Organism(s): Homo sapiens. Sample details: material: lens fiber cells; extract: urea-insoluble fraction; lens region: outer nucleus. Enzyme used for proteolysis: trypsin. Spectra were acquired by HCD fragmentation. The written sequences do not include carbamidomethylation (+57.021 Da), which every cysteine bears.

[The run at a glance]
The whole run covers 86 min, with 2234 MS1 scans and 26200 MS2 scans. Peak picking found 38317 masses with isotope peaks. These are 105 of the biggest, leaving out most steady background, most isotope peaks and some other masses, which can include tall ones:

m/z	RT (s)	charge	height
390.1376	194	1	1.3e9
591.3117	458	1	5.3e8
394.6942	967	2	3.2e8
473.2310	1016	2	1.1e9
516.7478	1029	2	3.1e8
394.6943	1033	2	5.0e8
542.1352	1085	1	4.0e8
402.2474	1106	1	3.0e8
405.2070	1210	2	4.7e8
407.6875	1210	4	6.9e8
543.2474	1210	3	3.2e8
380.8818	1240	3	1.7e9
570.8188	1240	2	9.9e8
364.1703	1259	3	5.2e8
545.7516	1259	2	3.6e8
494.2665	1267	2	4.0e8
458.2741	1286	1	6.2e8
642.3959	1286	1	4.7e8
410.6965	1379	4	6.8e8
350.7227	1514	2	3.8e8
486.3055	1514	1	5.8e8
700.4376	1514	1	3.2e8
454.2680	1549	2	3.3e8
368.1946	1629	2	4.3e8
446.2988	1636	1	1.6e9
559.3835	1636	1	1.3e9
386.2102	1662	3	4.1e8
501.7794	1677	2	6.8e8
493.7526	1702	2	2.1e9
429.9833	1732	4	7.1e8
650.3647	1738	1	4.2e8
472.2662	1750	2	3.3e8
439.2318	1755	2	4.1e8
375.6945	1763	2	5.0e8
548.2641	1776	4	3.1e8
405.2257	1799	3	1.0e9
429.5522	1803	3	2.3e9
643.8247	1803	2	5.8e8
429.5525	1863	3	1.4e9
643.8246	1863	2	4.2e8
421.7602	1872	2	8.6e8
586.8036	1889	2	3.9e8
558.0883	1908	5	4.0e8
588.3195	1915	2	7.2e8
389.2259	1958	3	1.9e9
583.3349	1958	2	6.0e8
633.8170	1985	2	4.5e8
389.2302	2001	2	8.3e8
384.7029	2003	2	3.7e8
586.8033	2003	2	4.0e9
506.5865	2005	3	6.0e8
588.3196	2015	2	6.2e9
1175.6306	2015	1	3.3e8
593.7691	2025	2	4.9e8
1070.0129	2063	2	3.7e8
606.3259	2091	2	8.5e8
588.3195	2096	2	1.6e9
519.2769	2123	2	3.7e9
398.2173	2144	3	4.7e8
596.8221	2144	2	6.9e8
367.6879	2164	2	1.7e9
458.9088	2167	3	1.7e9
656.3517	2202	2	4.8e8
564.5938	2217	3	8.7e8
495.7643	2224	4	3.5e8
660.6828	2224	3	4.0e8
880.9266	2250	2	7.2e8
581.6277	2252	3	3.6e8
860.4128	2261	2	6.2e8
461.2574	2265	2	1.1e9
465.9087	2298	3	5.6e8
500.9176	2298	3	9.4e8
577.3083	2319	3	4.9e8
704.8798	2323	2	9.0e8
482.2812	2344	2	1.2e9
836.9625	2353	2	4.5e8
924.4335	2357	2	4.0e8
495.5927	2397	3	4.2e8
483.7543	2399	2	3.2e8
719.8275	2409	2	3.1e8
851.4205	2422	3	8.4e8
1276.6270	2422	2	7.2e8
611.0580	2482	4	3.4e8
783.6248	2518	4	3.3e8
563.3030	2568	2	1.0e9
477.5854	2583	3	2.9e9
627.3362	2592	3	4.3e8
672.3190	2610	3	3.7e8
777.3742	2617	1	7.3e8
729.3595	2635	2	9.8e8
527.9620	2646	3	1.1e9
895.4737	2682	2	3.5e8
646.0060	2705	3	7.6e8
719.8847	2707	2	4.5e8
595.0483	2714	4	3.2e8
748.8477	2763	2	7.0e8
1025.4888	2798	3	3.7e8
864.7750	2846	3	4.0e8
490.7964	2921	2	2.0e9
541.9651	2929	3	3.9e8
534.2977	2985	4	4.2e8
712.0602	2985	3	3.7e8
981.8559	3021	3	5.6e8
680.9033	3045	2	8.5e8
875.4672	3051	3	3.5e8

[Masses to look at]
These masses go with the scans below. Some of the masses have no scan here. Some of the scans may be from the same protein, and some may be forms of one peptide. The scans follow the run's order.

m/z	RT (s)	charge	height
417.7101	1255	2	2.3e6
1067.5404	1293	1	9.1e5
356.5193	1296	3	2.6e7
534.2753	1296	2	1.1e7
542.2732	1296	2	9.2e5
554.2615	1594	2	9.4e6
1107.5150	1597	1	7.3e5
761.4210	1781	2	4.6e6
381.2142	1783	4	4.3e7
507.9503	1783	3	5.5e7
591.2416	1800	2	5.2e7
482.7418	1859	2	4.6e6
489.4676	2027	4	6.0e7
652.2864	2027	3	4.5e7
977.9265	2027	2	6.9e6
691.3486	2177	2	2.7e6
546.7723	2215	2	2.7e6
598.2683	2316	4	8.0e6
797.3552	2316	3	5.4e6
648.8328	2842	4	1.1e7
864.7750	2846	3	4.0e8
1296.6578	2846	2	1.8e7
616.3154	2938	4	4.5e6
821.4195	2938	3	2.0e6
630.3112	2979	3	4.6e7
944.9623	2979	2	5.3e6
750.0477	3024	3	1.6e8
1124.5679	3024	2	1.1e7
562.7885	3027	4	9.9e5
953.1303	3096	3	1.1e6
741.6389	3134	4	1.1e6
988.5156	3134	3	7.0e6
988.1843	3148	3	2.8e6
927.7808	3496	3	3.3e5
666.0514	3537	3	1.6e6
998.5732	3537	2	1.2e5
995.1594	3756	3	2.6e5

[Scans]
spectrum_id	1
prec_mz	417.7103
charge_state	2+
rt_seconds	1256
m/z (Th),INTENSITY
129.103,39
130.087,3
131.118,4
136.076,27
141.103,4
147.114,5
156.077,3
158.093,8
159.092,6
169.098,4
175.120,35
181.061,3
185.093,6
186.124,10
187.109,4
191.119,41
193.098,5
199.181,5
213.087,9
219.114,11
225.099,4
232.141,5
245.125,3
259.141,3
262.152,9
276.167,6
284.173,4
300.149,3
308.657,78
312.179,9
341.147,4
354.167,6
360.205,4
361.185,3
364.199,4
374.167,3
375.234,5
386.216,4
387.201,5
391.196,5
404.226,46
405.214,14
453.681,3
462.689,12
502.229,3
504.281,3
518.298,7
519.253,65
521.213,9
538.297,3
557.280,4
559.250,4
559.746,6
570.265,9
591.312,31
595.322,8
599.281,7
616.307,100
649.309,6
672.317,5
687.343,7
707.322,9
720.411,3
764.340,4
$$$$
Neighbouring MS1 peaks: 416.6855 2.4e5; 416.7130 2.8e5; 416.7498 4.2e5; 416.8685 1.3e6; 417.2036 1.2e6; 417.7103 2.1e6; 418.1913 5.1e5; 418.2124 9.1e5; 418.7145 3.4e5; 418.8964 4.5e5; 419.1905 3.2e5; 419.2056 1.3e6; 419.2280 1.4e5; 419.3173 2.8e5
Candidate sequences:
* FAPN[Deamidated]QTR, probability 90%
* FAPNQ[Deamidated]TR, probability 10%
From: Band 4.1-like protein 1 (EPB41L1, Q9H4G0)
Explained peaks for the first candidate: 141.103 int(AP-CO) | 158.093 y1-NH3 | 169.098 int(AP) | 175.120 y1 | 185.093 int(PN[Deamidated]-CO) | 191.119 a2 | 213.087 int(PN[Deamidated]) | 219.114 b2 | 259.141 y2-NH3 | 276.167 y2 | 308.657 y5 2+ | 341.147 int(PN[Deamidated]Q) | 386.216 y3-H2O | 387.201 y3-NH3 | 404.226 y3 | 502.229 y4-NH3 | 519.253 y4 | 559.250 b5 | 599.281 y5-NH3 | 616.307 y5 | 687.343 y6

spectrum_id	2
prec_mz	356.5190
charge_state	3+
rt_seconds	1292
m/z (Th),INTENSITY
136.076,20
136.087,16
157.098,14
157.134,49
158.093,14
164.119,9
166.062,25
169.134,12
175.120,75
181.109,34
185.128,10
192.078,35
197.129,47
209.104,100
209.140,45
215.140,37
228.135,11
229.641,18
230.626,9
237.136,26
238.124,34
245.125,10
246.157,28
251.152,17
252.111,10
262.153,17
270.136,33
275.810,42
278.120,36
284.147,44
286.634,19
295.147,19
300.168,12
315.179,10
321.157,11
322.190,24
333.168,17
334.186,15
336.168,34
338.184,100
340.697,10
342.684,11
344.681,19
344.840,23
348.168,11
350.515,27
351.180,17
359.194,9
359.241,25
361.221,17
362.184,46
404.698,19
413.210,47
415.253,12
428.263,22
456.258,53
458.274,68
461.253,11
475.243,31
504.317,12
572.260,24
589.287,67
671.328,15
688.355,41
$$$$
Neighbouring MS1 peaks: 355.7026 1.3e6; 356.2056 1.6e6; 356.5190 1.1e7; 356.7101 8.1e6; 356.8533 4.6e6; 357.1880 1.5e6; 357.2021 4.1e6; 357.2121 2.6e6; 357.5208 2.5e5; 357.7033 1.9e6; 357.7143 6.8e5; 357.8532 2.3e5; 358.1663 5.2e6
Candidate sequences:
* ELHVNHYR, probability 99%
From: Lactase-like protein (LCTL, Q6UWM7)
Explained peaks: 136.076 immonium Y | 158.093 y1-NH3 | 175.120 y1 | 215.140 a2 | 238.124 y3 2+ | 275.810 y6 3+ | 286.634 y4-NH3 2+ | 295.147 y4 2+ | 321.157 y2-NH3 | 336.168 y5-NH3 2+ | 338.184 y2 | 344.681 y5 2+ | 350.515 p-H2O 3+ | 351.180 int(HVN) | 362.184 b3-H2O | 404.698 y6-NH3 2+ | 413.210 y6 2+ | 461.253 b4-H2O | 475.243 y3 | 572.260 y4-NH3 | 589.287 y4 | 671.328 y5-NH3 | 688.355 y5

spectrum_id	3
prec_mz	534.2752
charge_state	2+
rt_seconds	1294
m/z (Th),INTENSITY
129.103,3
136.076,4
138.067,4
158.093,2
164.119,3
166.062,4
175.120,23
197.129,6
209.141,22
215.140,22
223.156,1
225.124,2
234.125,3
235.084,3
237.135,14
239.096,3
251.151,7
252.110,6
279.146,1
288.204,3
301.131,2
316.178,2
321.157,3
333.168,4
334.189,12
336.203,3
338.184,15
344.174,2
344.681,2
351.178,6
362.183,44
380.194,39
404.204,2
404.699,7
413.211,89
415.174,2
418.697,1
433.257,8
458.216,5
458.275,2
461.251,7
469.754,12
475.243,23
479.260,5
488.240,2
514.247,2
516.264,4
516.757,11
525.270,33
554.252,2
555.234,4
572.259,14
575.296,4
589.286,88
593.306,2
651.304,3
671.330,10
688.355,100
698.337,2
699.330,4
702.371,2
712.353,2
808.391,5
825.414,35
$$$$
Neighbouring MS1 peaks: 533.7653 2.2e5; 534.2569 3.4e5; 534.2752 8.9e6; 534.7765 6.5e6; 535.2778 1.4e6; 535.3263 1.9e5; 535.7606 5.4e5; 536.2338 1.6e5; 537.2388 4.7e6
The same neutral mass as scan 2, at another charge and at about the same time. Recurring here: scan 2's y1, y2, y3, y4, y5, y5 2+ and y6 2+.
Candidate sequences:
* ELHVNHYR, probability 99%
From: Lactase-like protein (LCTL, Q6UWM7)
Explained peaks: 136.076 immonium Y | 158.093 y1-NH3 | 175.120 y1 | 209.141 int(HV-CO) | 215.140 a2 | 223.156 int(LH-CO) | 225.124 b2-H2O | 237.135 int(HV) | 251.151 int(LH) | 252.110 int(NH) | 301.131 int(HY) | 321.157 y2-NH3 | 338.184 y2 | 344.681 y5 2+ | 351.178 int(HVN) | 362.183 b3-H2O | 380.194 b3 | 404.699 y6-NH3 2+ | 413.211 y6 2+ | 415.174 int(NHY) | 458.216 y3-NH3 | 461.251 b4-H2O | 469.754 y7 2+ | 475.243 y3 | 479.260 b4 | 488.240 int(HVNH) | 525.270 p-H2O 2+ | 572.259 y4-NH3 | 575.296 b5-H2O | 589.286 y4 | 593.306 b5 | 671.330 y5-NH3 | 688.355 y5 | 712.353 b6-H2O | 808.391 y6-NH3 | 825.414 y6

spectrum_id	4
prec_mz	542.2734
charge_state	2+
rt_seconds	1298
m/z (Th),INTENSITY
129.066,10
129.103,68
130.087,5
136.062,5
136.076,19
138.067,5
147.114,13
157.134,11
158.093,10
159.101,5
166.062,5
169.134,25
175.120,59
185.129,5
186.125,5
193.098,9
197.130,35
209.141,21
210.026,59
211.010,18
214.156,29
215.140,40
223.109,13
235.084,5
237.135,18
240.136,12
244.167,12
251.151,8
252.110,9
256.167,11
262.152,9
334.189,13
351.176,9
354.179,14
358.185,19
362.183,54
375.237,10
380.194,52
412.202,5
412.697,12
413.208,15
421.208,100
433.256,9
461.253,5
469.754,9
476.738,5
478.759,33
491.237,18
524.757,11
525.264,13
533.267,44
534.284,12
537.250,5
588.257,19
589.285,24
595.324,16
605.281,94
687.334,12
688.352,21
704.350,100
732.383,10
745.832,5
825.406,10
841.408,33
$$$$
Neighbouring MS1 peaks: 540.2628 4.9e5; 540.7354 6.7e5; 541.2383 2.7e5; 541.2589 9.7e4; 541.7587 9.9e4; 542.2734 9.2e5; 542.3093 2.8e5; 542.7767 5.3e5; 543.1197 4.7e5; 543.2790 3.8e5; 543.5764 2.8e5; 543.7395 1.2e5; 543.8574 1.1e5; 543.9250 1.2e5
Compared with scan 3, this peptide measures about 16.00 Da heavier. Shared peaks include scan 3's b3 and y1. Moved by the same mass, divided by the ion's charge: that scan's y3 to 491.237, y4 to 605.281, y5 to 704.350, y6 to 841.408, y6 2+ to 421.208.
Candidate sequences:
* ELHVNH[Oxidation]YR, probability 55%
From: Lactase-like protein (LCTL, Q6UWM7), if the peptide is right
Explained peaks: 136.076 immonium Y | 158.093 y1-NH3 | 175.120 y1 | 209.141 int(HV-CO) | 215.140 a2 | 237.135 int(HV) | 240.136 b4 2+ | 251.151 int(LH) | 351.176 int(HVN) | 362.183 b3-H2O | 380.194 b3 | 412.697 y6-NH3 2+ | 421.208 y6 2+ | 461.253 b4-H2O | 491.237 y3 | 533.267 p-H2O 2+ | 588.257 y4-NH3 | 605.281 y4 | 704.350 y5 | 841.408 y6

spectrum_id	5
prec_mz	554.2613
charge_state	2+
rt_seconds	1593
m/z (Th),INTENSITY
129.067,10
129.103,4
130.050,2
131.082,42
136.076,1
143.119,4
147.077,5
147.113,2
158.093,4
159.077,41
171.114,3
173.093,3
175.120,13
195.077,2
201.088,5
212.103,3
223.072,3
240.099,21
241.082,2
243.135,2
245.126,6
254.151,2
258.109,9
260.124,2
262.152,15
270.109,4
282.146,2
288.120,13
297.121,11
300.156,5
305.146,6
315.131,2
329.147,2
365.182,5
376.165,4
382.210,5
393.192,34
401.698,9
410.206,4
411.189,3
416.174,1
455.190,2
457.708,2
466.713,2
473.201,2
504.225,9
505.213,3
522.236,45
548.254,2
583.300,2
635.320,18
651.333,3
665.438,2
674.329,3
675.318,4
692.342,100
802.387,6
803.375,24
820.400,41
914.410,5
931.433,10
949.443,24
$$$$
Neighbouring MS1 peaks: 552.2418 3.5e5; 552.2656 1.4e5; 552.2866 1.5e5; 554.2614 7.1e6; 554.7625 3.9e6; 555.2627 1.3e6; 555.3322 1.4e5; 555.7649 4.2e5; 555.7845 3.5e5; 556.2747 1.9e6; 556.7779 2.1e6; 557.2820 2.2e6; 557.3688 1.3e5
Candidate sequences:
* SAEQGLEMSR, probability 99%
From: Lactase-like protein (LCTL, Q6UWM7)
Explained peaks: 131.082 a2 | 143.119 int(GL-CO) | 158.093 y1-NH3 | 159.077 b2 | 171.114 int(GL) | 173.093 int(AE-CO) | 175.120 y1 | 201.088 int(AE) | 240.099 int(EQ-H2O) | 243.135 int(LE) | 245.126 y2-NH3 | 258.109 int(EQ) | 260.124 a3 | 262.152 y2 | 270.109 b3-H2O | 282.146 int(GLE-H2O) | 288.120 b3 | 297.121 int(EQG-H2O) | 300.156 int(GLE) | 315.131 int(EQG) | 329.147 int(AEQ) | 376.165 y3-NH3 | 393.192 y3 | 401.698 y7-H2O 2+ | 416.174 b4 | 455.190 b5-H2O | 466.713 y8-NH3 2+ | 473.201 b5 | 504.225 y4-H2O | 505.213 y4-NH3 | 522.236 y4 | 635.320 y5 | 674.329 y6-H2O | 675.318 y6-NH3 | 692.342 y6 | 802.387 y7-H2O | 803.375 y7-NH3 | 820.400 y7 | 931.433 y8-H2O | 949.443 y8

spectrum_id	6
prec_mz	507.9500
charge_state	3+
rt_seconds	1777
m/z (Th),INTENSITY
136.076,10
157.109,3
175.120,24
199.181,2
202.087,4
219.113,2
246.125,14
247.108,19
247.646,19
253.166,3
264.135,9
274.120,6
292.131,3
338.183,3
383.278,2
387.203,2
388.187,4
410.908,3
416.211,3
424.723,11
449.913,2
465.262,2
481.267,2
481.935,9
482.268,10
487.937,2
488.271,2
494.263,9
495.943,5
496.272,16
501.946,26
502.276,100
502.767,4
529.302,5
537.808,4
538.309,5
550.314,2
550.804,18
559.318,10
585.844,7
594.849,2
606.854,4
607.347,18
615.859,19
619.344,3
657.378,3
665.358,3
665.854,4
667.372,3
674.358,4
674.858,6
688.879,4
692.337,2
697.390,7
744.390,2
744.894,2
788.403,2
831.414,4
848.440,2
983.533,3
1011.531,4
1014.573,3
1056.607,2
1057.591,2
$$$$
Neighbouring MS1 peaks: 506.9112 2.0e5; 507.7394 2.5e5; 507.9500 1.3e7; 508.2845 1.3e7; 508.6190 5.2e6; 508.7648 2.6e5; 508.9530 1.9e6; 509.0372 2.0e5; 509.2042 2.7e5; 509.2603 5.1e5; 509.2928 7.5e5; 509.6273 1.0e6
Candidate sequences:
* QYLLRPQEYRR, probability 99%
From: Gamma-crystallin C (CRYGC, P07315)
Explained peaks: 136.076 immonium Y | 157.109 y1-H2O | 175.120 y1 | 247.646 y3 2+ | 264.135 a2 | 274.120 b2-H2O | 292.131 b2 | 383.278 int(LLR) | 387.203 b3-H2O | 388.187 b3-NH3 | 410.908 y9 3+ | 416.211 y6-NH3 2+ | 424.723 y6 2+ | 465.262 y10 3+ | 494.263 y7-NH3 2+ | 501.946 p-H2O 3+ | 502.276 p-NH3 3+ | 550.314 y8-H2O 2+ | 550.804 y8-NH3 2+ | 559.318 y8 2+ | 606.854 y9-H2O 2+ | 607.347 y9-NH3 2+ | 615.859 y9 2+ | 657.378 b5-NH3 | 665.358 b10-H2O 2+ | 665.854 b10-NH3 2+ | 674.358 b10 2+ | 688.879 y10-NH3 2+ | 697.390 y10 2+ | 831.414 y6-NH3 | 848.440 y6 | 1011.531 b8-NH3

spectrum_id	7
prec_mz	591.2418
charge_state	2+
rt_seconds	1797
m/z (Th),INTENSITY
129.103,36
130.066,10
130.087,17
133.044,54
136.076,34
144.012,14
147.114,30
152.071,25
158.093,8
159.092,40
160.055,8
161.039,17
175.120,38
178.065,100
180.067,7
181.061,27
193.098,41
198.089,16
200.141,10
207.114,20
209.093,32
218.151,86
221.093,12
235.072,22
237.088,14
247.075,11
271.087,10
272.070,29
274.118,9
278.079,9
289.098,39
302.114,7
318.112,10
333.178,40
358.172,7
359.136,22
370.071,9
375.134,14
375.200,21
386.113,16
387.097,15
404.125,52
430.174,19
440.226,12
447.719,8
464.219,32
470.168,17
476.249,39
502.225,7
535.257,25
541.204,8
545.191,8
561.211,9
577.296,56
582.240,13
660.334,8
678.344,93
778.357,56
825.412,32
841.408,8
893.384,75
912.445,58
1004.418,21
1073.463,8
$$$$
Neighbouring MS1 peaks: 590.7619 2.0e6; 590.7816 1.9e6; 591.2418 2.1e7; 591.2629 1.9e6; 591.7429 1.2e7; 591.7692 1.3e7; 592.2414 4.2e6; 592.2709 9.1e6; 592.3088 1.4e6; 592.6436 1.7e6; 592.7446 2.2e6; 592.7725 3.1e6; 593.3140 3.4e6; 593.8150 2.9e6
Candidate sequences:
* CQDWGAMDAK, probability 99%
From: Gamma-crystallin C (CRYGC, P07315)
Explained peaks: 129.103 y1-H2O | 130.087 y1-NH3 | 133.044 a1 | 147.114 y1 | 159.092 immonium W | 200.141 y2-H2O | 218.151 y2 | 271.087 b2-H2O | 272.070 b2-NH3 | 289.098 b2 | 318.112 int(AMD) | 333.178 y3 | 359.136 int(DWG) | 375.134 int(GAMD) | 386.113 b3-H2O | 387.097 b3-NH3 | 404.125 b3 | 430.174 int(QDW) | 464.219 y4 | 502.225 y9-H2O 2+ | 535.257 y5 | 582.240 p-H2O 2+ | 778.357 y7 | 893.384 y8 | 1004.418 y9-NH3

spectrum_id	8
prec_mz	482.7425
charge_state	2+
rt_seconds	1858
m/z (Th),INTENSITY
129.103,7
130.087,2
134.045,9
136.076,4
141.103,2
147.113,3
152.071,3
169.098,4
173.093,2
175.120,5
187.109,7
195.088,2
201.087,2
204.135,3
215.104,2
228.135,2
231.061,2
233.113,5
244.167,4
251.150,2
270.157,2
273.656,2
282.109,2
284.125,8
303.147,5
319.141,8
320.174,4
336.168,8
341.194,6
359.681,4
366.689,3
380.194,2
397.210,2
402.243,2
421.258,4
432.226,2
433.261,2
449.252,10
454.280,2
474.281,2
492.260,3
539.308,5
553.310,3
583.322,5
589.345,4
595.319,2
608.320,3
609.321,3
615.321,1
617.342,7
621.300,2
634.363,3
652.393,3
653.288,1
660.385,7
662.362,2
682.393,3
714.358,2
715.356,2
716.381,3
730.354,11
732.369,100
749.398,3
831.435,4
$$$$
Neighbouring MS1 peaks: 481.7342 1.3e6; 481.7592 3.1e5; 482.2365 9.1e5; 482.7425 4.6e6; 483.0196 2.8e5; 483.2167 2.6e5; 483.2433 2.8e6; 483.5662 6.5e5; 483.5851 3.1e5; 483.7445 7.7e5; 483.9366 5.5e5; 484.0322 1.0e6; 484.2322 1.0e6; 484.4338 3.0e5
Candidate sequences: unknown

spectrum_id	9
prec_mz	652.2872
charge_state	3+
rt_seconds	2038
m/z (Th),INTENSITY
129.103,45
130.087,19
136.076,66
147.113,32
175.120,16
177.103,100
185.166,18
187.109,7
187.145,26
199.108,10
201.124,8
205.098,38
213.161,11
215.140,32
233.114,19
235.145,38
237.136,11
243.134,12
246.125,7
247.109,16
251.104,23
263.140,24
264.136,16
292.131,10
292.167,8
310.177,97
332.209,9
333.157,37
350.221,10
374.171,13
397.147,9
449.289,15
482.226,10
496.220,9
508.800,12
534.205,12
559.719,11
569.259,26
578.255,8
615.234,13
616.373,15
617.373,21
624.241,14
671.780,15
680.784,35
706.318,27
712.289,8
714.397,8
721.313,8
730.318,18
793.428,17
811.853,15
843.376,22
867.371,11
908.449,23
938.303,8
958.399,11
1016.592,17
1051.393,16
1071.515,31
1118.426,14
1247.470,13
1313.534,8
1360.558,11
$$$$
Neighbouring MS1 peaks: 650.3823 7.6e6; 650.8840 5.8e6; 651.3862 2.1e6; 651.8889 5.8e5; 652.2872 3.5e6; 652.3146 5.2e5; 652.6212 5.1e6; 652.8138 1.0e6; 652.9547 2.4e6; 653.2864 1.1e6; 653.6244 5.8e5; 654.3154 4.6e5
Candidate sequences:
* GFQYVLECDHHSGDYK, probability 99%
From: Beta-crystallin A4 (CRYBA4, P53673)
Explained peaks: 129.103 y1-H2O | 130.087 y1-NH3 | 136.076 immonium Y | 147.113 y1 | 177.103 a2 | 185.166 int(VL-CO) | 205.098 b2 | 213.161 int(VL) | 215.140 int(LE-CO) | 235.145 int(YV-CO) | 243.134 int(LE) | 263.140 int(YV) | 264.136 int(QY-CO) | 292.131 int(QY) | 292.167 y2-H2O | 310.177 y2 | 333.157 b3 | 397.147 int(HSGD) | 482.226 y4 | 496.220 b4 | 559.719 y9 2+ | 569.259 y5 | 578.255 b5-NH3 | 615.234 y10-H2O 2+ | 624.241 y10 2+ | 671.780 y11-H2O 2+ | 680.784 y11 2+ | 706.318 y6 | 721.313 y12-H2O 2+ | 730.318 y12 2+ | 811.853 y13 2+ | 843.376 y7 | 867.371 y14-NH3 2+ | 958.399 y8 | 1118.426 y9 | 1247.470 y10 | 1360.558 y11

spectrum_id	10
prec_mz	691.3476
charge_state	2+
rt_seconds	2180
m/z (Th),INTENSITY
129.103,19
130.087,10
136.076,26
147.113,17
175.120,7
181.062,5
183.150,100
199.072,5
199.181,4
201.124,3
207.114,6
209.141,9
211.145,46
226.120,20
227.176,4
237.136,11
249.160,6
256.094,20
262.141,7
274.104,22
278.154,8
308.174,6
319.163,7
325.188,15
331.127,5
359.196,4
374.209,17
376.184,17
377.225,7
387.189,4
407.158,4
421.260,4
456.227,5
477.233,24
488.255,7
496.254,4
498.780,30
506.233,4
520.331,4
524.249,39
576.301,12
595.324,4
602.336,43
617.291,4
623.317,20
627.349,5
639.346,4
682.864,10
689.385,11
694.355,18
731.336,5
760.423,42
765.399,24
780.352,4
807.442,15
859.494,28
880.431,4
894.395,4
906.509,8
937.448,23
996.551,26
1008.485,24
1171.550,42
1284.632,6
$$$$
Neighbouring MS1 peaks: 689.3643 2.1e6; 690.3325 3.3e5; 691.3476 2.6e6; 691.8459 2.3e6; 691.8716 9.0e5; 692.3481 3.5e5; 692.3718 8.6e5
Candidate sequences:
* PIYAGDYPQVMK, probability 99%
From: Lactase-like protein (LCTL, Q6UWM7)
Explained peaks: 129.103 y1-H2O | 130.087 y1-NH3 | 136.076 immonium Y | 147.113 y1 | 183.150 a2 | 211.145 b2 | 226.120 int(PQ) | 278.154 y2 | 325.188 int(PQV) | 374.209 b3 | 377.225 y3 | 407.158 int(YAGD) | 456.227 int(PQVM) | 488.255 y4-NH3 | 602.336 y5 | 617.291 b6 | 765.399 y6 | 780.352 b7 | 880.431 y7 | 937.448 y8 | 1008.485 y9 | 1171.550 y10 | 1284.632 y11

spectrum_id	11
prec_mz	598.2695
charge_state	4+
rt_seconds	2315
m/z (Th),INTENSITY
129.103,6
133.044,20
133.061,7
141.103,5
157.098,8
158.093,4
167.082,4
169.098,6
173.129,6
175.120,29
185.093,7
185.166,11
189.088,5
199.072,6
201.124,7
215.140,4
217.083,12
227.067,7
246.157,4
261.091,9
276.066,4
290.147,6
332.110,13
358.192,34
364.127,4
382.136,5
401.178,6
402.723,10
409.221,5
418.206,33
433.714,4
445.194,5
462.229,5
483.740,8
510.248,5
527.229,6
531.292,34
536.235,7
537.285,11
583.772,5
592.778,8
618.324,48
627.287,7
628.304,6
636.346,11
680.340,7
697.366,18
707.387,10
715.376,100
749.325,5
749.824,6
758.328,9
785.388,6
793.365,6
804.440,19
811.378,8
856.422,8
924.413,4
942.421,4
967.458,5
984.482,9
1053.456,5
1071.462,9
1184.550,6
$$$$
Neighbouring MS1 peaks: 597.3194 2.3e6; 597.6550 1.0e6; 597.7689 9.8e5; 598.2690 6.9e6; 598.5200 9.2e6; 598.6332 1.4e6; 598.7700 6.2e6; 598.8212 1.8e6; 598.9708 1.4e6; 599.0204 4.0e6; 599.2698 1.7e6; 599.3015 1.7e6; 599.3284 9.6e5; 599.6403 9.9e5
Candidate sequences:
* EDHKGLMMELSEDCPSIQDR, probability 99%
From: Gamma-crystallin C (CRYGC, P07315)
Explained peaks: 133.044 immonium C(cam) | 157.098 int(PS-CO) | 158.093 y1-NH3 | 167.082 int(PS-H2O) | 173.129 int(LS-CO) | 175.120 y1 | 185.093 int(PS) | 201.124 int(LS) | 217.083 a2 | 227.067 b2-H2O | 261.091 int(ME) | 276.066 int(DC) | 290.147 y2 | 332.110 int(SED) | 358.192 y6 2+ | 364.127 b3-H2O | 382.136 b3 | 401.178 y3-NH3 | 418.206 y3 | 445.194 int(LSED) | 527.229 b9-H2O 2+ | 531.292 y4 | 536.235 b9 2+ | 583.772 b10-H2O 2+ | 592.778 b10 2+ | 618.324 y5 | 627.287 b11-H2O 2+ | 680.340 b6 | 697.366 y6-H2O | 715.376 y6 | 749.325 b13-H2O 2+ | 749.824 b13-H2O 2+ 13C | 758.328 b13 2+ | 793.365 b7-H2O | 811.378 b7 | 924.413 b8-H2O | 942.421 b8 | 1053.456 b9-H2O | 1071.462 b9 | 1184.550 b10

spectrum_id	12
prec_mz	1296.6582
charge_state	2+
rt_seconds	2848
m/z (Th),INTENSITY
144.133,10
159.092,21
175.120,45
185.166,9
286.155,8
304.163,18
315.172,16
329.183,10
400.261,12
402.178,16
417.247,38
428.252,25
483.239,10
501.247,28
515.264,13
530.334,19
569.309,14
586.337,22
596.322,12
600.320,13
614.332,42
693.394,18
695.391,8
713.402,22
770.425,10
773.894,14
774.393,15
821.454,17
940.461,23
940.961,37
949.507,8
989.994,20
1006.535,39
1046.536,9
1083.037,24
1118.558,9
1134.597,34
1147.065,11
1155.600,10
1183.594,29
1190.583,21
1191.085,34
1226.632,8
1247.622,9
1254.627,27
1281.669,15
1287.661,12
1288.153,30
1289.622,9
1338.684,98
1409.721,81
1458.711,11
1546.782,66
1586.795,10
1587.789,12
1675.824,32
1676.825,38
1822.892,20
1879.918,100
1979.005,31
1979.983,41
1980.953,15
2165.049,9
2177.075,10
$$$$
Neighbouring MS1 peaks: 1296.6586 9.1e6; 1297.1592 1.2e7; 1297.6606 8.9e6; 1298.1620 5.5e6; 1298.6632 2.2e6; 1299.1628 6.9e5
Candidate sequences:
* VLSGAWVGFEHAGFQGQQYILER, probability 99%
From: Beta-crystallin A4 (CRYBA4, P53673)
Explained peaks: 159.092 immonium W | 175.120 y1 | 185.166 a2 | 286.155 y2-H2O | 304.163 y2 | 329.183 int(LSGA) | 402.178 int(SGAW) | 417.247 y3 | 428.252 b5 | 530.334 y4 | 586.337 a6 | 596.322 b6-H2O | 614.332 b6 | 693.394 y5 | 695.391 b7-H2O | 713.402 b7 | 770.425 b8 | 773.894 y13 2+ | 774.393 y13 2+ 13C | 821.454 y6 | 940.461 y16 2+ | 940.961 y16 2+ 13C | 949.507 y7 | 989.994 y17 2+ | 1006.535 y8 | 1046.536 b10 | 1083.037 y18 2+ | 1118.558 y19 2+ | 1134.597 y9 | 1147.065 y20 2+ | 1155.600 a11 | 1183.594 b11 | 1190.583 y21 2+ | 1191.085 y21 2+ 13C | 1226.632 a12 | 1254.627 b12 | 1281.669 y10 | 1287.661 p-H2O 2+ | 1288.153 p-NH3 2+ | 1338.684 y11 | 1409.721 y12 | 1458.711 b14 | 1546.782 y13 | 1586.795 b15 | 1587.789 b15 13C | 1675.824 y14 | 1676.825 y14 13C | 1822.892 y15 | 1879.918 y16 | 2165.049 y18

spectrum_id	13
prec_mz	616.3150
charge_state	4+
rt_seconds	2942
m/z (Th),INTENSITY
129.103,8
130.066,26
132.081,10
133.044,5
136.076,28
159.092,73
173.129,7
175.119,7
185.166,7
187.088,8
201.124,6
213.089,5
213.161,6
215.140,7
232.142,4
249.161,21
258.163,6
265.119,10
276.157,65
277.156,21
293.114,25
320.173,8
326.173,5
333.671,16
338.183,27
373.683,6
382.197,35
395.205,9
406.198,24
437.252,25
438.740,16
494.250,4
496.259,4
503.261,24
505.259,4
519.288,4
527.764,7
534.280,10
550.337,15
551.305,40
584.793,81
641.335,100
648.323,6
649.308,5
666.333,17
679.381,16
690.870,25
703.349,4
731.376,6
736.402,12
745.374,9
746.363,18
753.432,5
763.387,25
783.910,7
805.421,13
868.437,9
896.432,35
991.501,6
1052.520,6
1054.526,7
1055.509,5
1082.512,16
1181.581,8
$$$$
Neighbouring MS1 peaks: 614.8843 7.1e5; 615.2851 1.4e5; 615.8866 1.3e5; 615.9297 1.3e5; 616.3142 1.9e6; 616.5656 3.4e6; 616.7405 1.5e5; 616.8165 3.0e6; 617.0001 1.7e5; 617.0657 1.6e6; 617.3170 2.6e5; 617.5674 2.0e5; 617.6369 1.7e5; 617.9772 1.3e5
Candidate sequences:
* SLHVLEGCWVLYELPN[Deamidated]YRGR, probability 99%
From: Gamma-crystallin C (CRYGC, P07315)
Explained peaks: 133.044 immonium C(cam) | 136.076 immonium Y | 159.092 immonium W | 173.129 a2 | 175.119 y1 | 185.166 int(VL-CO) | 201.124 b2 | 213.089 int(PN[Deamidated]) | 213.161 int(VL) | 232.142 y2 | 249.161 int(LY-CO) | 265.119 int(YE-CO) | 276.157 y4 2+ | 277.156 int(LY) | 293.114 int(YE) | 320.173 b3-H2O | 326.173 int(LPN[Deamidated]) | 333.671 y5 2+ | 338.183 b3 | 373.683 y6-NH3 2+ | 382.197 y6 2+ | 406.198 int(LYE) | 437.252 b4 | 438.740 y7 2+ | 503.261 y8 2+ | 534.280 y4-NH3 | 550.337 b5 | 551.305 y4 | 584.793 y9 2+ | 641.335 y10 2+ | 649.308 y5-NH3 | 666.333 y5 | 679.381 b6 | 690.870 y11 2+ | 736.402 b7 | 746.363 y6-NH3 | 763.387 y6 | 783.910 y12 2+ | 868.437 a8 | 896.432 b8 | 1054.526 y17-NH3 2+ | 1082.512 b9 | 1181.581 b10

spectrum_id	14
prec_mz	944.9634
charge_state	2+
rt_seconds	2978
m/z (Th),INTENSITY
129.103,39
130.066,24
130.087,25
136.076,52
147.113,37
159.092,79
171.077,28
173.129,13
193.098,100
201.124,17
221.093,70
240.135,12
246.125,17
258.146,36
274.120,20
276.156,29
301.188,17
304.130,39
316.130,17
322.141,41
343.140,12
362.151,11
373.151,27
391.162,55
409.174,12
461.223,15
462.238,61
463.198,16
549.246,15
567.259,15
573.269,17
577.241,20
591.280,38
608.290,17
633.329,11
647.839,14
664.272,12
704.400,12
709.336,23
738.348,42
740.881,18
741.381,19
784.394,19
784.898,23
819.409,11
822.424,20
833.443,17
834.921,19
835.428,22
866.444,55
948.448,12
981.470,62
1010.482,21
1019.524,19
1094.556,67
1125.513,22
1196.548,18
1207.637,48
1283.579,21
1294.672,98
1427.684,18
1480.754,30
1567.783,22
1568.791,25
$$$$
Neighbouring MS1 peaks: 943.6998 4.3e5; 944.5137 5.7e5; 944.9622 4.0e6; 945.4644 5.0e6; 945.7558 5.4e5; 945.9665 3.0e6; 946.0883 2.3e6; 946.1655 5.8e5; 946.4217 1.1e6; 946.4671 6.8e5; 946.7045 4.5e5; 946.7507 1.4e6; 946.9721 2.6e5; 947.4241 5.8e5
Candidate sequences:
* GYTSWSLLDKFEWEK, probability 99%
From: Lactase-like protein (LCTL, Q6UWM7)
Explained peaks: 129.103 y1-H2O | 130.087 y1-NH3 | 136.076 immonium Y | 147.113 y1 | 159.092 immonium W | 173.129 int(SL-CO) | 193.098 a2 | 201.124 int(SL) | 221.093 b2 | 246.125 int(SW-CO) | 258.146 y2-H2O | 274.120 int(SW) | 276.156 y2 | 304.130 b3-H2O | 316.130 int(EW) | 322.141 b3 | 391.162 b4-H2O | 409.174 b4 | 462.238 y3 | 463.198 int(FEW) | 573.269 y4-H2O | 577.241 b5-H2O | 591.280 y4 | 647.839 y10 2+ | 664.272 b6-H2O | 738.348 y5 | 740.881 y11 2+ | 741.381 y11 2+ 13C | 784.394 y12 2+ | 784.898 y12 2+ 13C | 834.921 y13 2+ | 835.428 y13 2+ 13C | 866.444 y6 | 981.470 y7 | 1094.556 y8 | 1207.637 y9 | 1294.672 y10 | 1427.684 b12 | 1480.754 y11 | 1567.783 y12 | 1568.791 y12 13C

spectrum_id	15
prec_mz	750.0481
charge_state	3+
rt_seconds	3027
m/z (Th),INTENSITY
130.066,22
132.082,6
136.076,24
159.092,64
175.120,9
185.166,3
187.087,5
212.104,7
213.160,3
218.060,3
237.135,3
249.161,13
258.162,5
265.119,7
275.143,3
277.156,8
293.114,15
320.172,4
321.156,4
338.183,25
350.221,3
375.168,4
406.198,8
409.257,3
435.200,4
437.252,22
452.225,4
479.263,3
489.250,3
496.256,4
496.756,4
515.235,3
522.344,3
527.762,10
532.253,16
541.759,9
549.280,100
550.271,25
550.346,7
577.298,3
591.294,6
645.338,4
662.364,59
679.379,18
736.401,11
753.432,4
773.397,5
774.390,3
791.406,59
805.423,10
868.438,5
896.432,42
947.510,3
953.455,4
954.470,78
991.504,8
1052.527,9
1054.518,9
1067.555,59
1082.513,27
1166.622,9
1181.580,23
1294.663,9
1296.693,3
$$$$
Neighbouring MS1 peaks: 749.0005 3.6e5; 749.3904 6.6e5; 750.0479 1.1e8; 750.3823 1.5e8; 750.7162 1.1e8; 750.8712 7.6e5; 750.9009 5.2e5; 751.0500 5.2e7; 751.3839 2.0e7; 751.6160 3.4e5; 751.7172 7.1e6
Relative to scan 13, this peptide measures about 214.11 Da lighter. Recurring here: that scan's b3, b4, b6, b7, b8, b9, b10 and y1. Moved by the same mass, divided by the ion's charge: that scan's y5 to 452.225 (y3 here), y6 to 549.280 (y4 here), y6 2+ to 275.143 (y4 2+ here).
Candidate sequences:
* SLHVLEGCWVLYELPNYR, probability 99%
From: Gamma-crystallin C (CRYGC, P07315)
Explained peaks: 136.076 immonium Y | 159.092 immonium W | 175.120 y1 | 185.166 int(VL-CO) | 212.104 int(PN) | 213.160 int(VL) | 218.060 int(GC) | 237.135 int(HV) | 249.161 int(LY-CO) | 265.119 int(YE-CO) | 275.143 y4 2+ | 277.156 int(LY) | 293.114 int(YE) | 320.172 b3-H2O | 321.156 y2-NH3 | 338.183 b3 | 350.221 int(LHV) | 375.168 int(PNY) | 406.198 int(LYE) | 409.257 a4 | 435.200 y3-NH3 | 437.252 b4 | 452.225 y3 | 479.263 int(HVLE) | 532.253 y4-NH3 | 541.759 b9 2+ | 549.280 y4 | 591.294 b10 2+ | 645.338 y5-NH3 | 662.364 y5 | 679.379 b6 | 736.401 b7 | 773.397 y6-H2O | 791.406 y6 | 868.438 a8 | 896.432 b8 | 954.470 y7 | 1054.518 a9 | 1067.555 y8 | 1082.513 b9 | 1166.622 y9 | 1181.580 b10 | 1294.663 b11

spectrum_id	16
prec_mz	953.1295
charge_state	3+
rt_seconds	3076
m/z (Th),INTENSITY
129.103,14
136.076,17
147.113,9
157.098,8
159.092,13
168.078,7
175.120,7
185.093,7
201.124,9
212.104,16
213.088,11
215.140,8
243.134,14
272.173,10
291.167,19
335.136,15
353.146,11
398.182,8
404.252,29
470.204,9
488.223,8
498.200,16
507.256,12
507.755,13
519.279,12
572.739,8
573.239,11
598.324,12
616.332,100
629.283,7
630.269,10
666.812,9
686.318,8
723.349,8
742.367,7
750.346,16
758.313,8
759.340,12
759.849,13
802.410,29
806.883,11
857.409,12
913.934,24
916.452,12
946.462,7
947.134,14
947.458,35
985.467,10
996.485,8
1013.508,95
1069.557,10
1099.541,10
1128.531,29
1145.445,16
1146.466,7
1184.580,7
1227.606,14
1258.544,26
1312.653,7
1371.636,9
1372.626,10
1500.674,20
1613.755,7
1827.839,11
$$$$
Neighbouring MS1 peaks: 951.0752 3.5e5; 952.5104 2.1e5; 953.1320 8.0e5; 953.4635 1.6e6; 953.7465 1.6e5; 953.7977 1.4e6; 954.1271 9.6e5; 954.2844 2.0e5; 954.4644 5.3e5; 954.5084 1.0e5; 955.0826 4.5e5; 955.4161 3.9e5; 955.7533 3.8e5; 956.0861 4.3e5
Candidate sequences:
* QGPSYQN[Deamidated]DRDLIELVDPNWPDLGSK, probability 55%
* QGPSYQ[Deamidated]NDRDLIELVDPNWPDLGSK, probability 20%
* QGPSYQNDR[Deamidated]DLIELVDPNWPDLGSK, probability 10%
From: Lactase-like protein (LCTL, Q6UWM7)
Explained peaks for the first candidate: 129.103 y1-H2O | 136.076 immonium Y | 147.113 y1 | 157.098 int(PS-CO) | 159.092 immonium W | 168.078 b2-H2O | 185.093 int(PS) | 212.104 int(PN) | 213.088 int(DP) | 215.140 int(IE-CO) | 243.134 int(IE) | 291.167 y3 | 353.146 b4-NH3 | 398.182 int(PNW) | 404.252 y4 | 507.256 y9 2+ | 507.755 y9 2+ 13C | 519.279 y5 | 572.739 b10-H2O 2+ | 573.239 b10-H2O 2+ 13C | 598.324 y6-H2O | 616.332 y6 | 629.283 b11-H2O 2+ | 686.318 b12-NH3 2+ | 723.349 int(PNWPDL) | 750.346 b13-H2O 2+ | 758.313 b7-H2O | 802.410 y7 | 806.883 b14-H2O 2+ | 913.934 b16-H2O 2+ | 916.452 y8 | 947.134 p-H2O 3+ | 947.458 p-NH3 3+ | 996.485 y9-NH3 | 1013.508 y9 | 1128.531 y10 | 1145.445 b10-NH3 | 1227.606 y11 | 1258.544 b11-NH3 | 1500.674 b13-NH3 | 1613.755 b14-NH3 | 1827.839 b16-NH3

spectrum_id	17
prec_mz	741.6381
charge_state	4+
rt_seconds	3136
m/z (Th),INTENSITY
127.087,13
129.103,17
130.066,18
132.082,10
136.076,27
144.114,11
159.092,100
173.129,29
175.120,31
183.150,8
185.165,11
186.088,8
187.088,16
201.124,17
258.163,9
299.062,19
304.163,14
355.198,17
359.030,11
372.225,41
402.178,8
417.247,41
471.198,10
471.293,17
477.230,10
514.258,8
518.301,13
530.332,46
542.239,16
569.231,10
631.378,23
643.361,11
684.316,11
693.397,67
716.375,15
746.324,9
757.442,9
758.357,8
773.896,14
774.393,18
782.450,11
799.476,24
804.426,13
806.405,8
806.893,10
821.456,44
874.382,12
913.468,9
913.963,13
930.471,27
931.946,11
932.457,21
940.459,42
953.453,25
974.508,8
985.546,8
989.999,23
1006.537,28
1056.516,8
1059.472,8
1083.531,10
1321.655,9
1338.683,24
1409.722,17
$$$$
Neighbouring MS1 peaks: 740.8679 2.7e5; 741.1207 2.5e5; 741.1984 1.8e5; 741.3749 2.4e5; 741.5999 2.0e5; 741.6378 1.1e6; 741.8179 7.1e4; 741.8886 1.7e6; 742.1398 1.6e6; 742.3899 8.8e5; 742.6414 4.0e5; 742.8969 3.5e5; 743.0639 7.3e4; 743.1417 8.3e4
Compared with scan 12, the neutral mass is about 371.22 Da heavier. Shared peaks include that scan's y5, y6, y8, y11, y12, y13 2+, y16 2+ and y17 2+. Shifted by that mass: scan 12's b5 to 799.476 (b8 here), b6 to 985.546 (b9 here).
Candidate sequences:
* SLK[Carbamyl]VLSGAWVGFEHAGFQGQQYILER, probability 90%
From: Beta-crystallin A4 (CRYBA4, P53673)
Explained peaks: 136.076 immonium Y | 159.092 immonium W | 173.129 a2 | 175.120 y1 | 186.088 int(QG) | 201.124 b2 | 304.163 y2 | 355.198 b3-NH3 | 372.225 b3 | 402.178 int(SGAW) | 417.247 y3 | 471.198 int(GFEH) | 471.293 b4 | 518.301 int(QYIL) | 530.332 y4 | 693.397 y5 | 773.896 y13 2+ | 774.393 y13 2+ 13C | 782.450 b8-NH3 | 799.476 b8 | 804.426 y6-NH3 | 821.456 y6 | 930.471 b25 3+ | 931.946 y16-NH3 2+ | 940.459 y16 2+ | 985.546 b9 | 989.999 y17 2+ | 1006.537 y8 | 1321.655 y11-NH3 | 1338.683 y11 | 1409.722 y12

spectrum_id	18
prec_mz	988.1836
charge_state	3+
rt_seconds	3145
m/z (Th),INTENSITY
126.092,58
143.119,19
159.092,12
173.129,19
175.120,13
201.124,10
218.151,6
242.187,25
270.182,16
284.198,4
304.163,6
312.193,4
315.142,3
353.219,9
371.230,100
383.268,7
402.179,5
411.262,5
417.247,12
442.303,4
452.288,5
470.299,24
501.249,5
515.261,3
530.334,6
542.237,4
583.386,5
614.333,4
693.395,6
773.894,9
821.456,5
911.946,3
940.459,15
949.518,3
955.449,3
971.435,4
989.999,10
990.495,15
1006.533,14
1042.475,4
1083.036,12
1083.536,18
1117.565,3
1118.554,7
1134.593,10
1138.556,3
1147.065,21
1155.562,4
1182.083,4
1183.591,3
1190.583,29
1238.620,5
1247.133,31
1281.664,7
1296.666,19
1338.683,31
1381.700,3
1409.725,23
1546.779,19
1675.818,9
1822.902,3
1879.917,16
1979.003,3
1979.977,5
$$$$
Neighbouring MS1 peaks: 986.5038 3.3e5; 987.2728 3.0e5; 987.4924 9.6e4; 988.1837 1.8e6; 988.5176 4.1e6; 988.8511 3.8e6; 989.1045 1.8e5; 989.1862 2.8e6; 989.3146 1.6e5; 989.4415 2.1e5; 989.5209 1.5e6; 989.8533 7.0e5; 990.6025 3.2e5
Relative to scan 17, this peptide measures about 0.99 Da lighter. The peaks in common include scan 17's y5, y6, y8, y11, y12, y13 2+, y16 2+ and y17 2+. Moved by the same mass: scan 17's b3 to 371.230, b4 to 470.299.
Candidate sequences:
* SLK[Acetyl]VLSGAWVGFEHAGFQGQQYILER, probability 90%
From: Beta-crystallin A4 (CRYBA4, P53673)
Explained peaks: 126.092 immonium K(ac)-NH3 | 143.119 immonium K(ac) | 159.092 immonium W | 173.129 a2 | 175.120 y1 | 201.124 b2 | 242.187 int(K[Acetyl]V-CO) | 270.182 int(K[Acetyl]V) | 284.198 int(LK[Acetyl]) | 304.163 y2 | 353.219 b3-H2O | 371.230 b3 | 383.268 int(LK[Acetyl]V) | 402.179 int(SGAW) | 417.247 y3 | 442.303 a4 | 452.288 b4-H2O | 470.299 b4 | 530.334 y4 | 583.386 b5 | 693.395 y5 | 773.894 y13 2+ | 821.456 y6 | 911.946 y15 2+ | 940.459 y16 2+ | 949.518 y7 | 989.999 y17 2+ | 990.495 y17 2+ 13C | 1006.533 y8 | 1083.036 y18 2+ | 1083.536 y18 2+ 13C | 1117.565 y9-NH3 | 1118.554 y19 2+ | 1134.593 y9 | 1138.556 y20-NH3 2+ | 1147.065 y20 2+ | 1190.583 y21 2+ | 1238.620 y22-NH3 2+ | 1247.133 y22 2+ | 1281.664 y10 | 1296.666 y23 2+ | 1338.683 y11 | 1381.700 y24 2+ | 1409.725 y12 | 1546.779 y13 | 1675.818 y14 | 1822.902 y15 | 1879.917 y16 | 1979.003 y17

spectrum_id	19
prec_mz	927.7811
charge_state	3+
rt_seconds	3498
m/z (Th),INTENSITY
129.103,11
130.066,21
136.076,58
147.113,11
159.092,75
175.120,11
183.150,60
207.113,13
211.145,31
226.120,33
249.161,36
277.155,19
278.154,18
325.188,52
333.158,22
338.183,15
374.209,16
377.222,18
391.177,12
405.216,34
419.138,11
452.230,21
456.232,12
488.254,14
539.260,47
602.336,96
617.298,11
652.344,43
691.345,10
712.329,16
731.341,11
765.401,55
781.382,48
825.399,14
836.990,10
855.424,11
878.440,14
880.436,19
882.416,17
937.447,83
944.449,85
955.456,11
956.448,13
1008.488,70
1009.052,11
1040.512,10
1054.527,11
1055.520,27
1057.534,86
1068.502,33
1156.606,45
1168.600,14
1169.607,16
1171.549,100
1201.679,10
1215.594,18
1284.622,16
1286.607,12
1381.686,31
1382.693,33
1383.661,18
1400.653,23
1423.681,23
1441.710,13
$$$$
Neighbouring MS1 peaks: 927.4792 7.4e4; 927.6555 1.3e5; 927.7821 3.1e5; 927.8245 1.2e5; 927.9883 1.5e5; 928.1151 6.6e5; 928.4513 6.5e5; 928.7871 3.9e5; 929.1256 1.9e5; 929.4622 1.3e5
Relative to scan 10, this peptide measures about 1399.64 Da heavier. Shared peaks include that scan's y3, y5, y6, y7, y8, y9, y10 and y11.
Candidate sequences:
* YLQFCLGWFANPIYAGDYPQVMK, probability 99%
From: Lactase-like protein (LCTL, Q6UWM7)
Explained peaks: 129.103 y1-H2O | 136.076 immonium Y | 147.113 y1 | 159.092 immonium W | 183.150 int(PI-CO) | 211.145 int(PI) | 226.120 int(PQ) | 249.161 a2 | 277.155 b2 | 278.154 y2 | 325.188 int(NPI) | 333.158 int(FAN) | 374.209 int(PIY) | 377.222 y3 | 391.177 int(GWF) | 405.216 b3 | 456.232 int(PQVM) | 488.254 y4-NH3 | 602.336 y5 | 617.298 int(PIYAGD) | 691.345 y12 2+ | 765.401 y6 | 825.399 b6 | 880.436 y7 | 882.416 b7 | 937.447 y8 | 1008.488 y9 | 1040.512 a8 | 1068.502 b8 | 1171.549 y10 | 1284.622 y11 | 1286.607 b10 | 1381.686 y12 | 1382.693 y12 13C | 1400.653 b11

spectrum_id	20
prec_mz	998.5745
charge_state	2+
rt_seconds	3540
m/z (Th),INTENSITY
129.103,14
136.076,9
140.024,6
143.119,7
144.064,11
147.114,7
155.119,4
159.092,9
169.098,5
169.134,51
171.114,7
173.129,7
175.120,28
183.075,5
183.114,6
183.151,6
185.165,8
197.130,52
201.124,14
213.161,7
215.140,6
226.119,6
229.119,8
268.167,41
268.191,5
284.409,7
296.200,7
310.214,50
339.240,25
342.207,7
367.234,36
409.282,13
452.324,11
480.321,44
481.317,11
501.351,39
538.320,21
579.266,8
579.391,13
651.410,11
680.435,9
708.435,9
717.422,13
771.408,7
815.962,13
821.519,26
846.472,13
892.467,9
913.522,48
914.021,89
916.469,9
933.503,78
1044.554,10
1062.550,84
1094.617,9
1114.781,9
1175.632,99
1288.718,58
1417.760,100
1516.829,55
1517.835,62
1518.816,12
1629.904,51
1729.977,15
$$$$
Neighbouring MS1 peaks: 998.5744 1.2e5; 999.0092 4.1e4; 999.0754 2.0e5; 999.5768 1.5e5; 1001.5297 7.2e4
Candidate sequences:
* GLPVLVELLQ[Deamidated]SETDKVVR, probability 99%
From: Splicing regulator ARVCF (ARVCF, O00192)
Explained peaks: 143.119 a2 | 169.134 int(PV-CO) | 171.114 b2 | 175.120 y1 | 185.165 int(VL-CO) | 197.130 int(PV) | 201.124 int(VE-CO) | 213.161 int(VL) | 229.119 int(VE) | 268.167 b3 | 310.214 int(LPV) | 339.240 a4 | 342.207 int(LVE) | 367.234 b4 | 409.282 int(PVLV) | 452.324 a5 | 480.321 b5 | 501.351 y4 | 579.391 b6 | 651.410 int(PVLVEL) | 680.435 a7 | 708.435 b7 | 717.422 y6 | 821.519 b8 | 846.472 y7 | 913.522 y16 2+ | 914.021 y16 2+ 13C | 916.469 y8-NH3 | 933.503 y8 | 1062.550 y9 | 1175.632 y10 | 1288.718 y11 | 1417.760 y12 | 1516.829 y13 | 1517.835 y13 13C | 1629.904 y14

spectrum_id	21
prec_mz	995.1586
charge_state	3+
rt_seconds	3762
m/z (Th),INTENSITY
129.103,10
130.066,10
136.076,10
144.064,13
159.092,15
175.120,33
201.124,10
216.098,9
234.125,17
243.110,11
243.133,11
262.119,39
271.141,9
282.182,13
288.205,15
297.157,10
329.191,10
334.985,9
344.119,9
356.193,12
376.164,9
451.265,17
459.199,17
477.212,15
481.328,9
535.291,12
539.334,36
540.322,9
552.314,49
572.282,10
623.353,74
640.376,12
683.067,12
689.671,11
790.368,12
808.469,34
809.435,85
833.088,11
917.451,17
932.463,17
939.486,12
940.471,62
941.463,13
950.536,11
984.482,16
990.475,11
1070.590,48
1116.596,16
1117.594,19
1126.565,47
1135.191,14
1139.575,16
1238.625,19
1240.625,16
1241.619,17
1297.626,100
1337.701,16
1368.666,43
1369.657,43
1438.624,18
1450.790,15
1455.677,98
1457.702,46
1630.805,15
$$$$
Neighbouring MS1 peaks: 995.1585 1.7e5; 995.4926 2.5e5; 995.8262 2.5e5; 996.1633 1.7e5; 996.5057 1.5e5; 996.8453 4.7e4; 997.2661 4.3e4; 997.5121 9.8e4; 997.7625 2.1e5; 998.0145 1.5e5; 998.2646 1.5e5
Candidate sequences:
* NFNTLEAAAGALQNLSAGNWMWATYIR, probability 99%
From: Splicing regulator ARVCF (ARVCF, O00192)
Explained peaks: 136.076 immonium Y | 159.092 immonium W | 175.120 y1 | 201.124 int(LS) | 216.098 int(NT) | 234.125 a2 | 243.110 int(QN) | 243.133 int(LE) | 262.119 b2 | 271.141 int(AAAG) | 288.205 y2 | 356.193 int(LQN) | 376.164 b3 | 451.265 y3 | 459.199 b4-H2O | 477.212 b4 | 535.291 y4-NH3 | 552.314 y4 | 572.282 b5-H2O | 623.353 y5 | 790.368 b7 | 809.435 y6 | 932.463 b9 | 940.471 y7 | 1126.565 y8 | 1297.626 y10 | 1368.666 y11 | 1455.677 y12

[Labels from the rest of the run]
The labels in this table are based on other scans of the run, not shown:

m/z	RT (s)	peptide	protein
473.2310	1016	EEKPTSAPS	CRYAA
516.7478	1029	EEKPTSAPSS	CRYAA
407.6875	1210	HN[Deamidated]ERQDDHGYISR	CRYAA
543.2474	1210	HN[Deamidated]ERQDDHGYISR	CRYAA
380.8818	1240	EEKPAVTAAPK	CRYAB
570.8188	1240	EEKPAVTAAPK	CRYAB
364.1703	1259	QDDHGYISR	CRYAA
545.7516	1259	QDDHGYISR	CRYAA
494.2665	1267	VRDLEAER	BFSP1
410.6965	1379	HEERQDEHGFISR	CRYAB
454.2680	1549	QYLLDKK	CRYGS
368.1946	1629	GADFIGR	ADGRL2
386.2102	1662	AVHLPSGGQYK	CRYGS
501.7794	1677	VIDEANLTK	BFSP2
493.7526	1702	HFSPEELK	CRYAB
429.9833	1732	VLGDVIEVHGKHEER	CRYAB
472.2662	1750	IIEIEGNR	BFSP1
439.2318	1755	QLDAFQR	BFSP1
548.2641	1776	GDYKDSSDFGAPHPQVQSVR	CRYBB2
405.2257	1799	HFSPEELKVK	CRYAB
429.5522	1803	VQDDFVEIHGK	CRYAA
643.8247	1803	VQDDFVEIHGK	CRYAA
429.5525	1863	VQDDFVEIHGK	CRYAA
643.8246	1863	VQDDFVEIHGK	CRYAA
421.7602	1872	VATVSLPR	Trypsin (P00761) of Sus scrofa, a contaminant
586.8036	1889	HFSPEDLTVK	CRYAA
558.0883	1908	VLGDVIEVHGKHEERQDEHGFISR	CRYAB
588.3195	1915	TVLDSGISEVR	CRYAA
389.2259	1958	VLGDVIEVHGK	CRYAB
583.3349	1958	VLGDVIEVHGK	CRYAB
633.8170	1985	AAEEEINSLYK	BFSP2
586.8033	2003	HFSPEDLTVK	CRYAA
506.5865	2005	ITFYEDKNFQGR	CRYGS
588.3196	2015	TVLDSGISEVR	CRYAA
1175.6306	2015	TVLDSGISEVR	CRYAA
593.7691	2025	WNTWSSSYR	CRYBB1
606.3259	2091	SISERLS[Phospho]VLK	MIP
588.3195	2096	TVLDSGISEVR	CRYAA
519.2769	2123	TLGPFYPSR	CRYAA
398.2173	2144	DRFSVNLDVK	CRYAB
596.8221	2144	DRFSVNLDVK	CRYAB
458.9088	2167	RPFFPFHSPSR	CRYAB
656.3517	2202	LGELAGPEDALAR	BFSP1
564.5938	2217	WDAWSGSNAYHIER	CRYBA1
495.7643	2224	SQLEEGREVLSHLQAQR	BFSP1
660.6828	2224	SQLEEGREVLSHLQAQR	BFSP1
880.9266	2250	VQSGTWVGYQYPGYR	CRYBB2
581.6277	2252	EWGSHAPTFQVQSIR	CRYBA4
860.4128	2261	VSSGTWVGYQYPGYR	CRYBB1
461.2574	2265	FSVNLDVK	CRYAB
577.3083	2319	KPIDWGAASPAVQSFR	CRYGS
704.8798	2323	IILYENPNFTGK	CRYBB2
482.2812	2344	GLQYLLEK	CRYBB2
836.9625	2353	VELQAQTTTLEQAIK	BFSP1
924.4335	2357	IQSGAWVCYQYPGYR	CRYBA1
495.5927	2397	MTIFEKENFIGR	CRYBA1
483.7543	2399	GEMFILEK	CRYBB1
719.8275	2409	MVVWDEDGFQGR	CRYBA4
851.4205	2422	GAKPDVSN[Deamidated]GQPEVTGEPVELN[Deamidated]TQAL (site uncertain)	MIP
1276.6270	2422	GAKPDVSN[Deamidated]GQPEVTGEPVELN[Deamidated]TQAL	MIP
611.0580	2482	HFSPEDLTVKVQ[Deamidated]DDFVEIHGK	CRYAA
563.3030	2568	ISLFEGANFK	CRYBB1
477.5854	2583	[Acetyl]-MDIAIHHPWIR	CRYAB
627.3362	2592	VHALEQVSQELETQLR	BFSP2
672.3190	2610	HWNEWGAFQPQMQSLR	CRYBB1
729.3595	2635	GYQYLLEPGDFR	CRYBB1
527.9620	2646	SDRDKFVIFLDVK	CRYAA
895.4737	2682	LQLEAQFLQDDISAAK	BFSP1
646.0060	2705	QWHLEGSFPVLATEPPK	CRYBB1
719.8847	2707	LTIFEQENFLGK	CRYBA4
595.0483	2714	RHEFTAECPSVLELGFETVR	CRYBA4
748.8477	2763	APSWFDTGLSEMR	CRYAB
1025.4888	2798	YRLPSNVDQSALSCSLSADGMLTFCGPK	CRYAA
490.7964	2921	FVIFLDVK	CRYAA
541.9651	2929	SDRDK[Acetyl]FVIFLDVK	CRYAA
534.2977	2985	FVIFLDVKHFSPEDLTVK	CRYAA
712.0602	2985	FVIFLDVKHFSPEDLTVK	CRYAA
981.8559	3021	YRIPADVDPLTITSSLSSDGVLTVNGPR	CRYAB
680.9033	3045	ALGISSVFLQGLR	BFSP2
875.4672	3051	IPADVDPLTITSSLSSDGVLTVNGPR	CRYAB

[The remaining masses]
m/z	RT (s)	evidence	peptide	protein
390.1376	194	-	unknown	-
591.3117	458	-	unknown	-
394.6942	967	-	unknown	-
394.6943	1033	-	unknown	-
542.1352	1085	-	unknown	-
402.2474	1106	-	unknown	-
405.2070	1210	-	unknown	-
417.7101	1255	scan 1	FAPN[Deamidated]QTR (site uncertain)	EPB41L1
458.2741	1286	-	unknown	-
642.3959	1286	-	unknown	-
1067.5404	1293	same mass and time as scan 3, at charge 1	ELHVNHYR	LCTL
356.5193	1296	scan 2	ELHVNHYR	LCTL
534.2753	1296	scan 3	ELHVNHYR	LCTL
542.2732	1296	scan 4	ELHVNH[Oxidation]YR (uncertain)	LCTL, if the peptide is right
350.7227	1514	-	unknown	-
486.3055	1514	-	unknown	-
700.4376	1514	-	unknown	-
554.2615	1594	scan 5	SAEQGLEMSR	LCTL
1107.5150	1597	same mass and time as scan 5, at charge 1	SAEQGLEMSR	LCTL
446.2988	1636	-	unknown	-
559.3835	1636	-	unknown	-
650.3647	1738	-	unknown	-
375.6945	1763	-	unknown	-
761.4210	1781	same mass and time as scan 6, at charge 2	QYLLRPQEYRR	CRYGC
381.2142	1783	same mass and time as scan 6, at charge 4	QYLLRPQEYRR	CRYGC
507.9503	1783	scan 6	QYLLRPQEYRR	CRYGC
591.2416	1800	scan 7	CQDWGAMDAK	CRYGC
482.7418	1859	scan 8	unknown	-
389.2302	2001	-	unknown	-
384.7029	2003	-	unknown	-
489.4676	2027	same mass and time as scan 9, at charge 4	GFQYVLECDHHSGDYK	CRYBA4
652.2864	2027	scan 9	GFQYVLECDHHSGDYK	CRYBA4
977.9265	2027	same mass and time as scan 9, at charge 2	GFQYVLECDHHSGDYK	CRYBA4
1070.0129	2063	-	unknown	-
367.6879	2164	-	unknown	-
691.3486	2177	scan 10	PIYAGDYPQVMK	LCTL
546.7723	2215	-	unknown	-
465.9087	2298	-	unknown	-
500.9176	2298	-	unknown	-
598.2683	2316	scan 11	EDHKGLMMELSEDCPSIQDR	CRYGC
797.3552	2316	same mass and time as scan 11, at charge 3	EDHKGLMMELSEDCPSIQDR	CRYGC
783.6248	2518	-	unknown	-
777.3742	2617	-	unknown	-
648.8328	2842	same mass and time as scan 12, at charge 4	VLSGAWVGFEHAGFQGQQYILER	CRYBA4
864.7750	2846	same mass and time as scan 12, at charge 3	VLSGAWVGFEHAGFQGQQYILER	CRYBA4
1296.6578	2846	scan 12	VLSGAWVGFEHAGFQGQQYILER	CRYBA4
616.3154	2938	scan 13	SLHVLEGCWVLYELPN[Deamidated]YRGR	CRYGC
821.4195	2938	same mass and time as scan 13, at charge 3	SLHVLEGCWVLYELPN[Deamidated]YRGR	CRYGC
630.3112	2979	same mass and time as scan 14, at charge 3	GYTSWSLLDKFEWEK	LCTL
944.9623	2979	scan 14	GYTSWSLLDKFEWEK	LCTL
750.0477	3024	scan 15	SLHVLEGCWVLYELPNYR	CRYGC
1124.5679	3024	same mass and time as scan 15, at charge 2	SLHVLEGCWVLYELPNYR	CRYGC
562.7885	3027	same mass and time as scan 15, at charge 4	SLHVLEGCWVLYELPNYR	CRYGC
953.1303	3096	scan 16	QGPSYQN[Deamidated]DRDLIELVDPNWPDLGSK (site uncertain)	LCTL
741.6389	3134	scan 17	SLK[Carbamyl]VLSGAWVGFEHAGFQGQQYILER	CRYBA4
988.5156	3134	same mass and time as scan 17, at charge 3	SLK[Carbamyl]VLSGAWVGFEHAGFQGQQYILER	CRYBA4
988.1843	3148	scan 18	SLK[Acetyl]VLSGAWVGFEHAGFQGQQYILER	CRYBA4
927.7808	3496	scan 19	YLQFCLGWFANPIYAGDYPQVMK	LCTL
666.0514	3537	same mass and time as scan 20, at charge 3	GLPVLVELLQ[Deamidated]SETDKVVR	ARVCF
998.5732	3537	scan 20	GLPVLVELLQ[Deamidated]SETDKVVR	ARVCF
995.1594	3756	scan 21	NFNTLEAAAGALQNLSAGNWMWATYIR	ARVCF

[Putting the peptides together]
- Scans 2, 3, 5, 10, 14, 16 and 19: 6 peptides of Lactase-like protein (LCTL, Q6UWM7). These scans cover residues 102-109, 282-304, 311-320, 358-382 and 451-465 of its 567 residues. Scan 4 may belong here too.
- Scans 6, 7, 11, 13 and 15: 5 peptides of Gamma-crystallin C (CRYGC, P07315). These scans cover residues 96-115 and 123-163 of its 174 residues.
- Scans 9, 12, 17 and 18: 3 peptides of Beta-crystallin A4 (CRYBA4, P53673). These scans cover residues 46-71 and 159-174 of its 196 residues.
- Scans 20 and 21: 2 peptides of Splicing regulator ARVCF (ARVCF, O00192). These scans cover residues 676-702 and 710-727 of its 962 residues.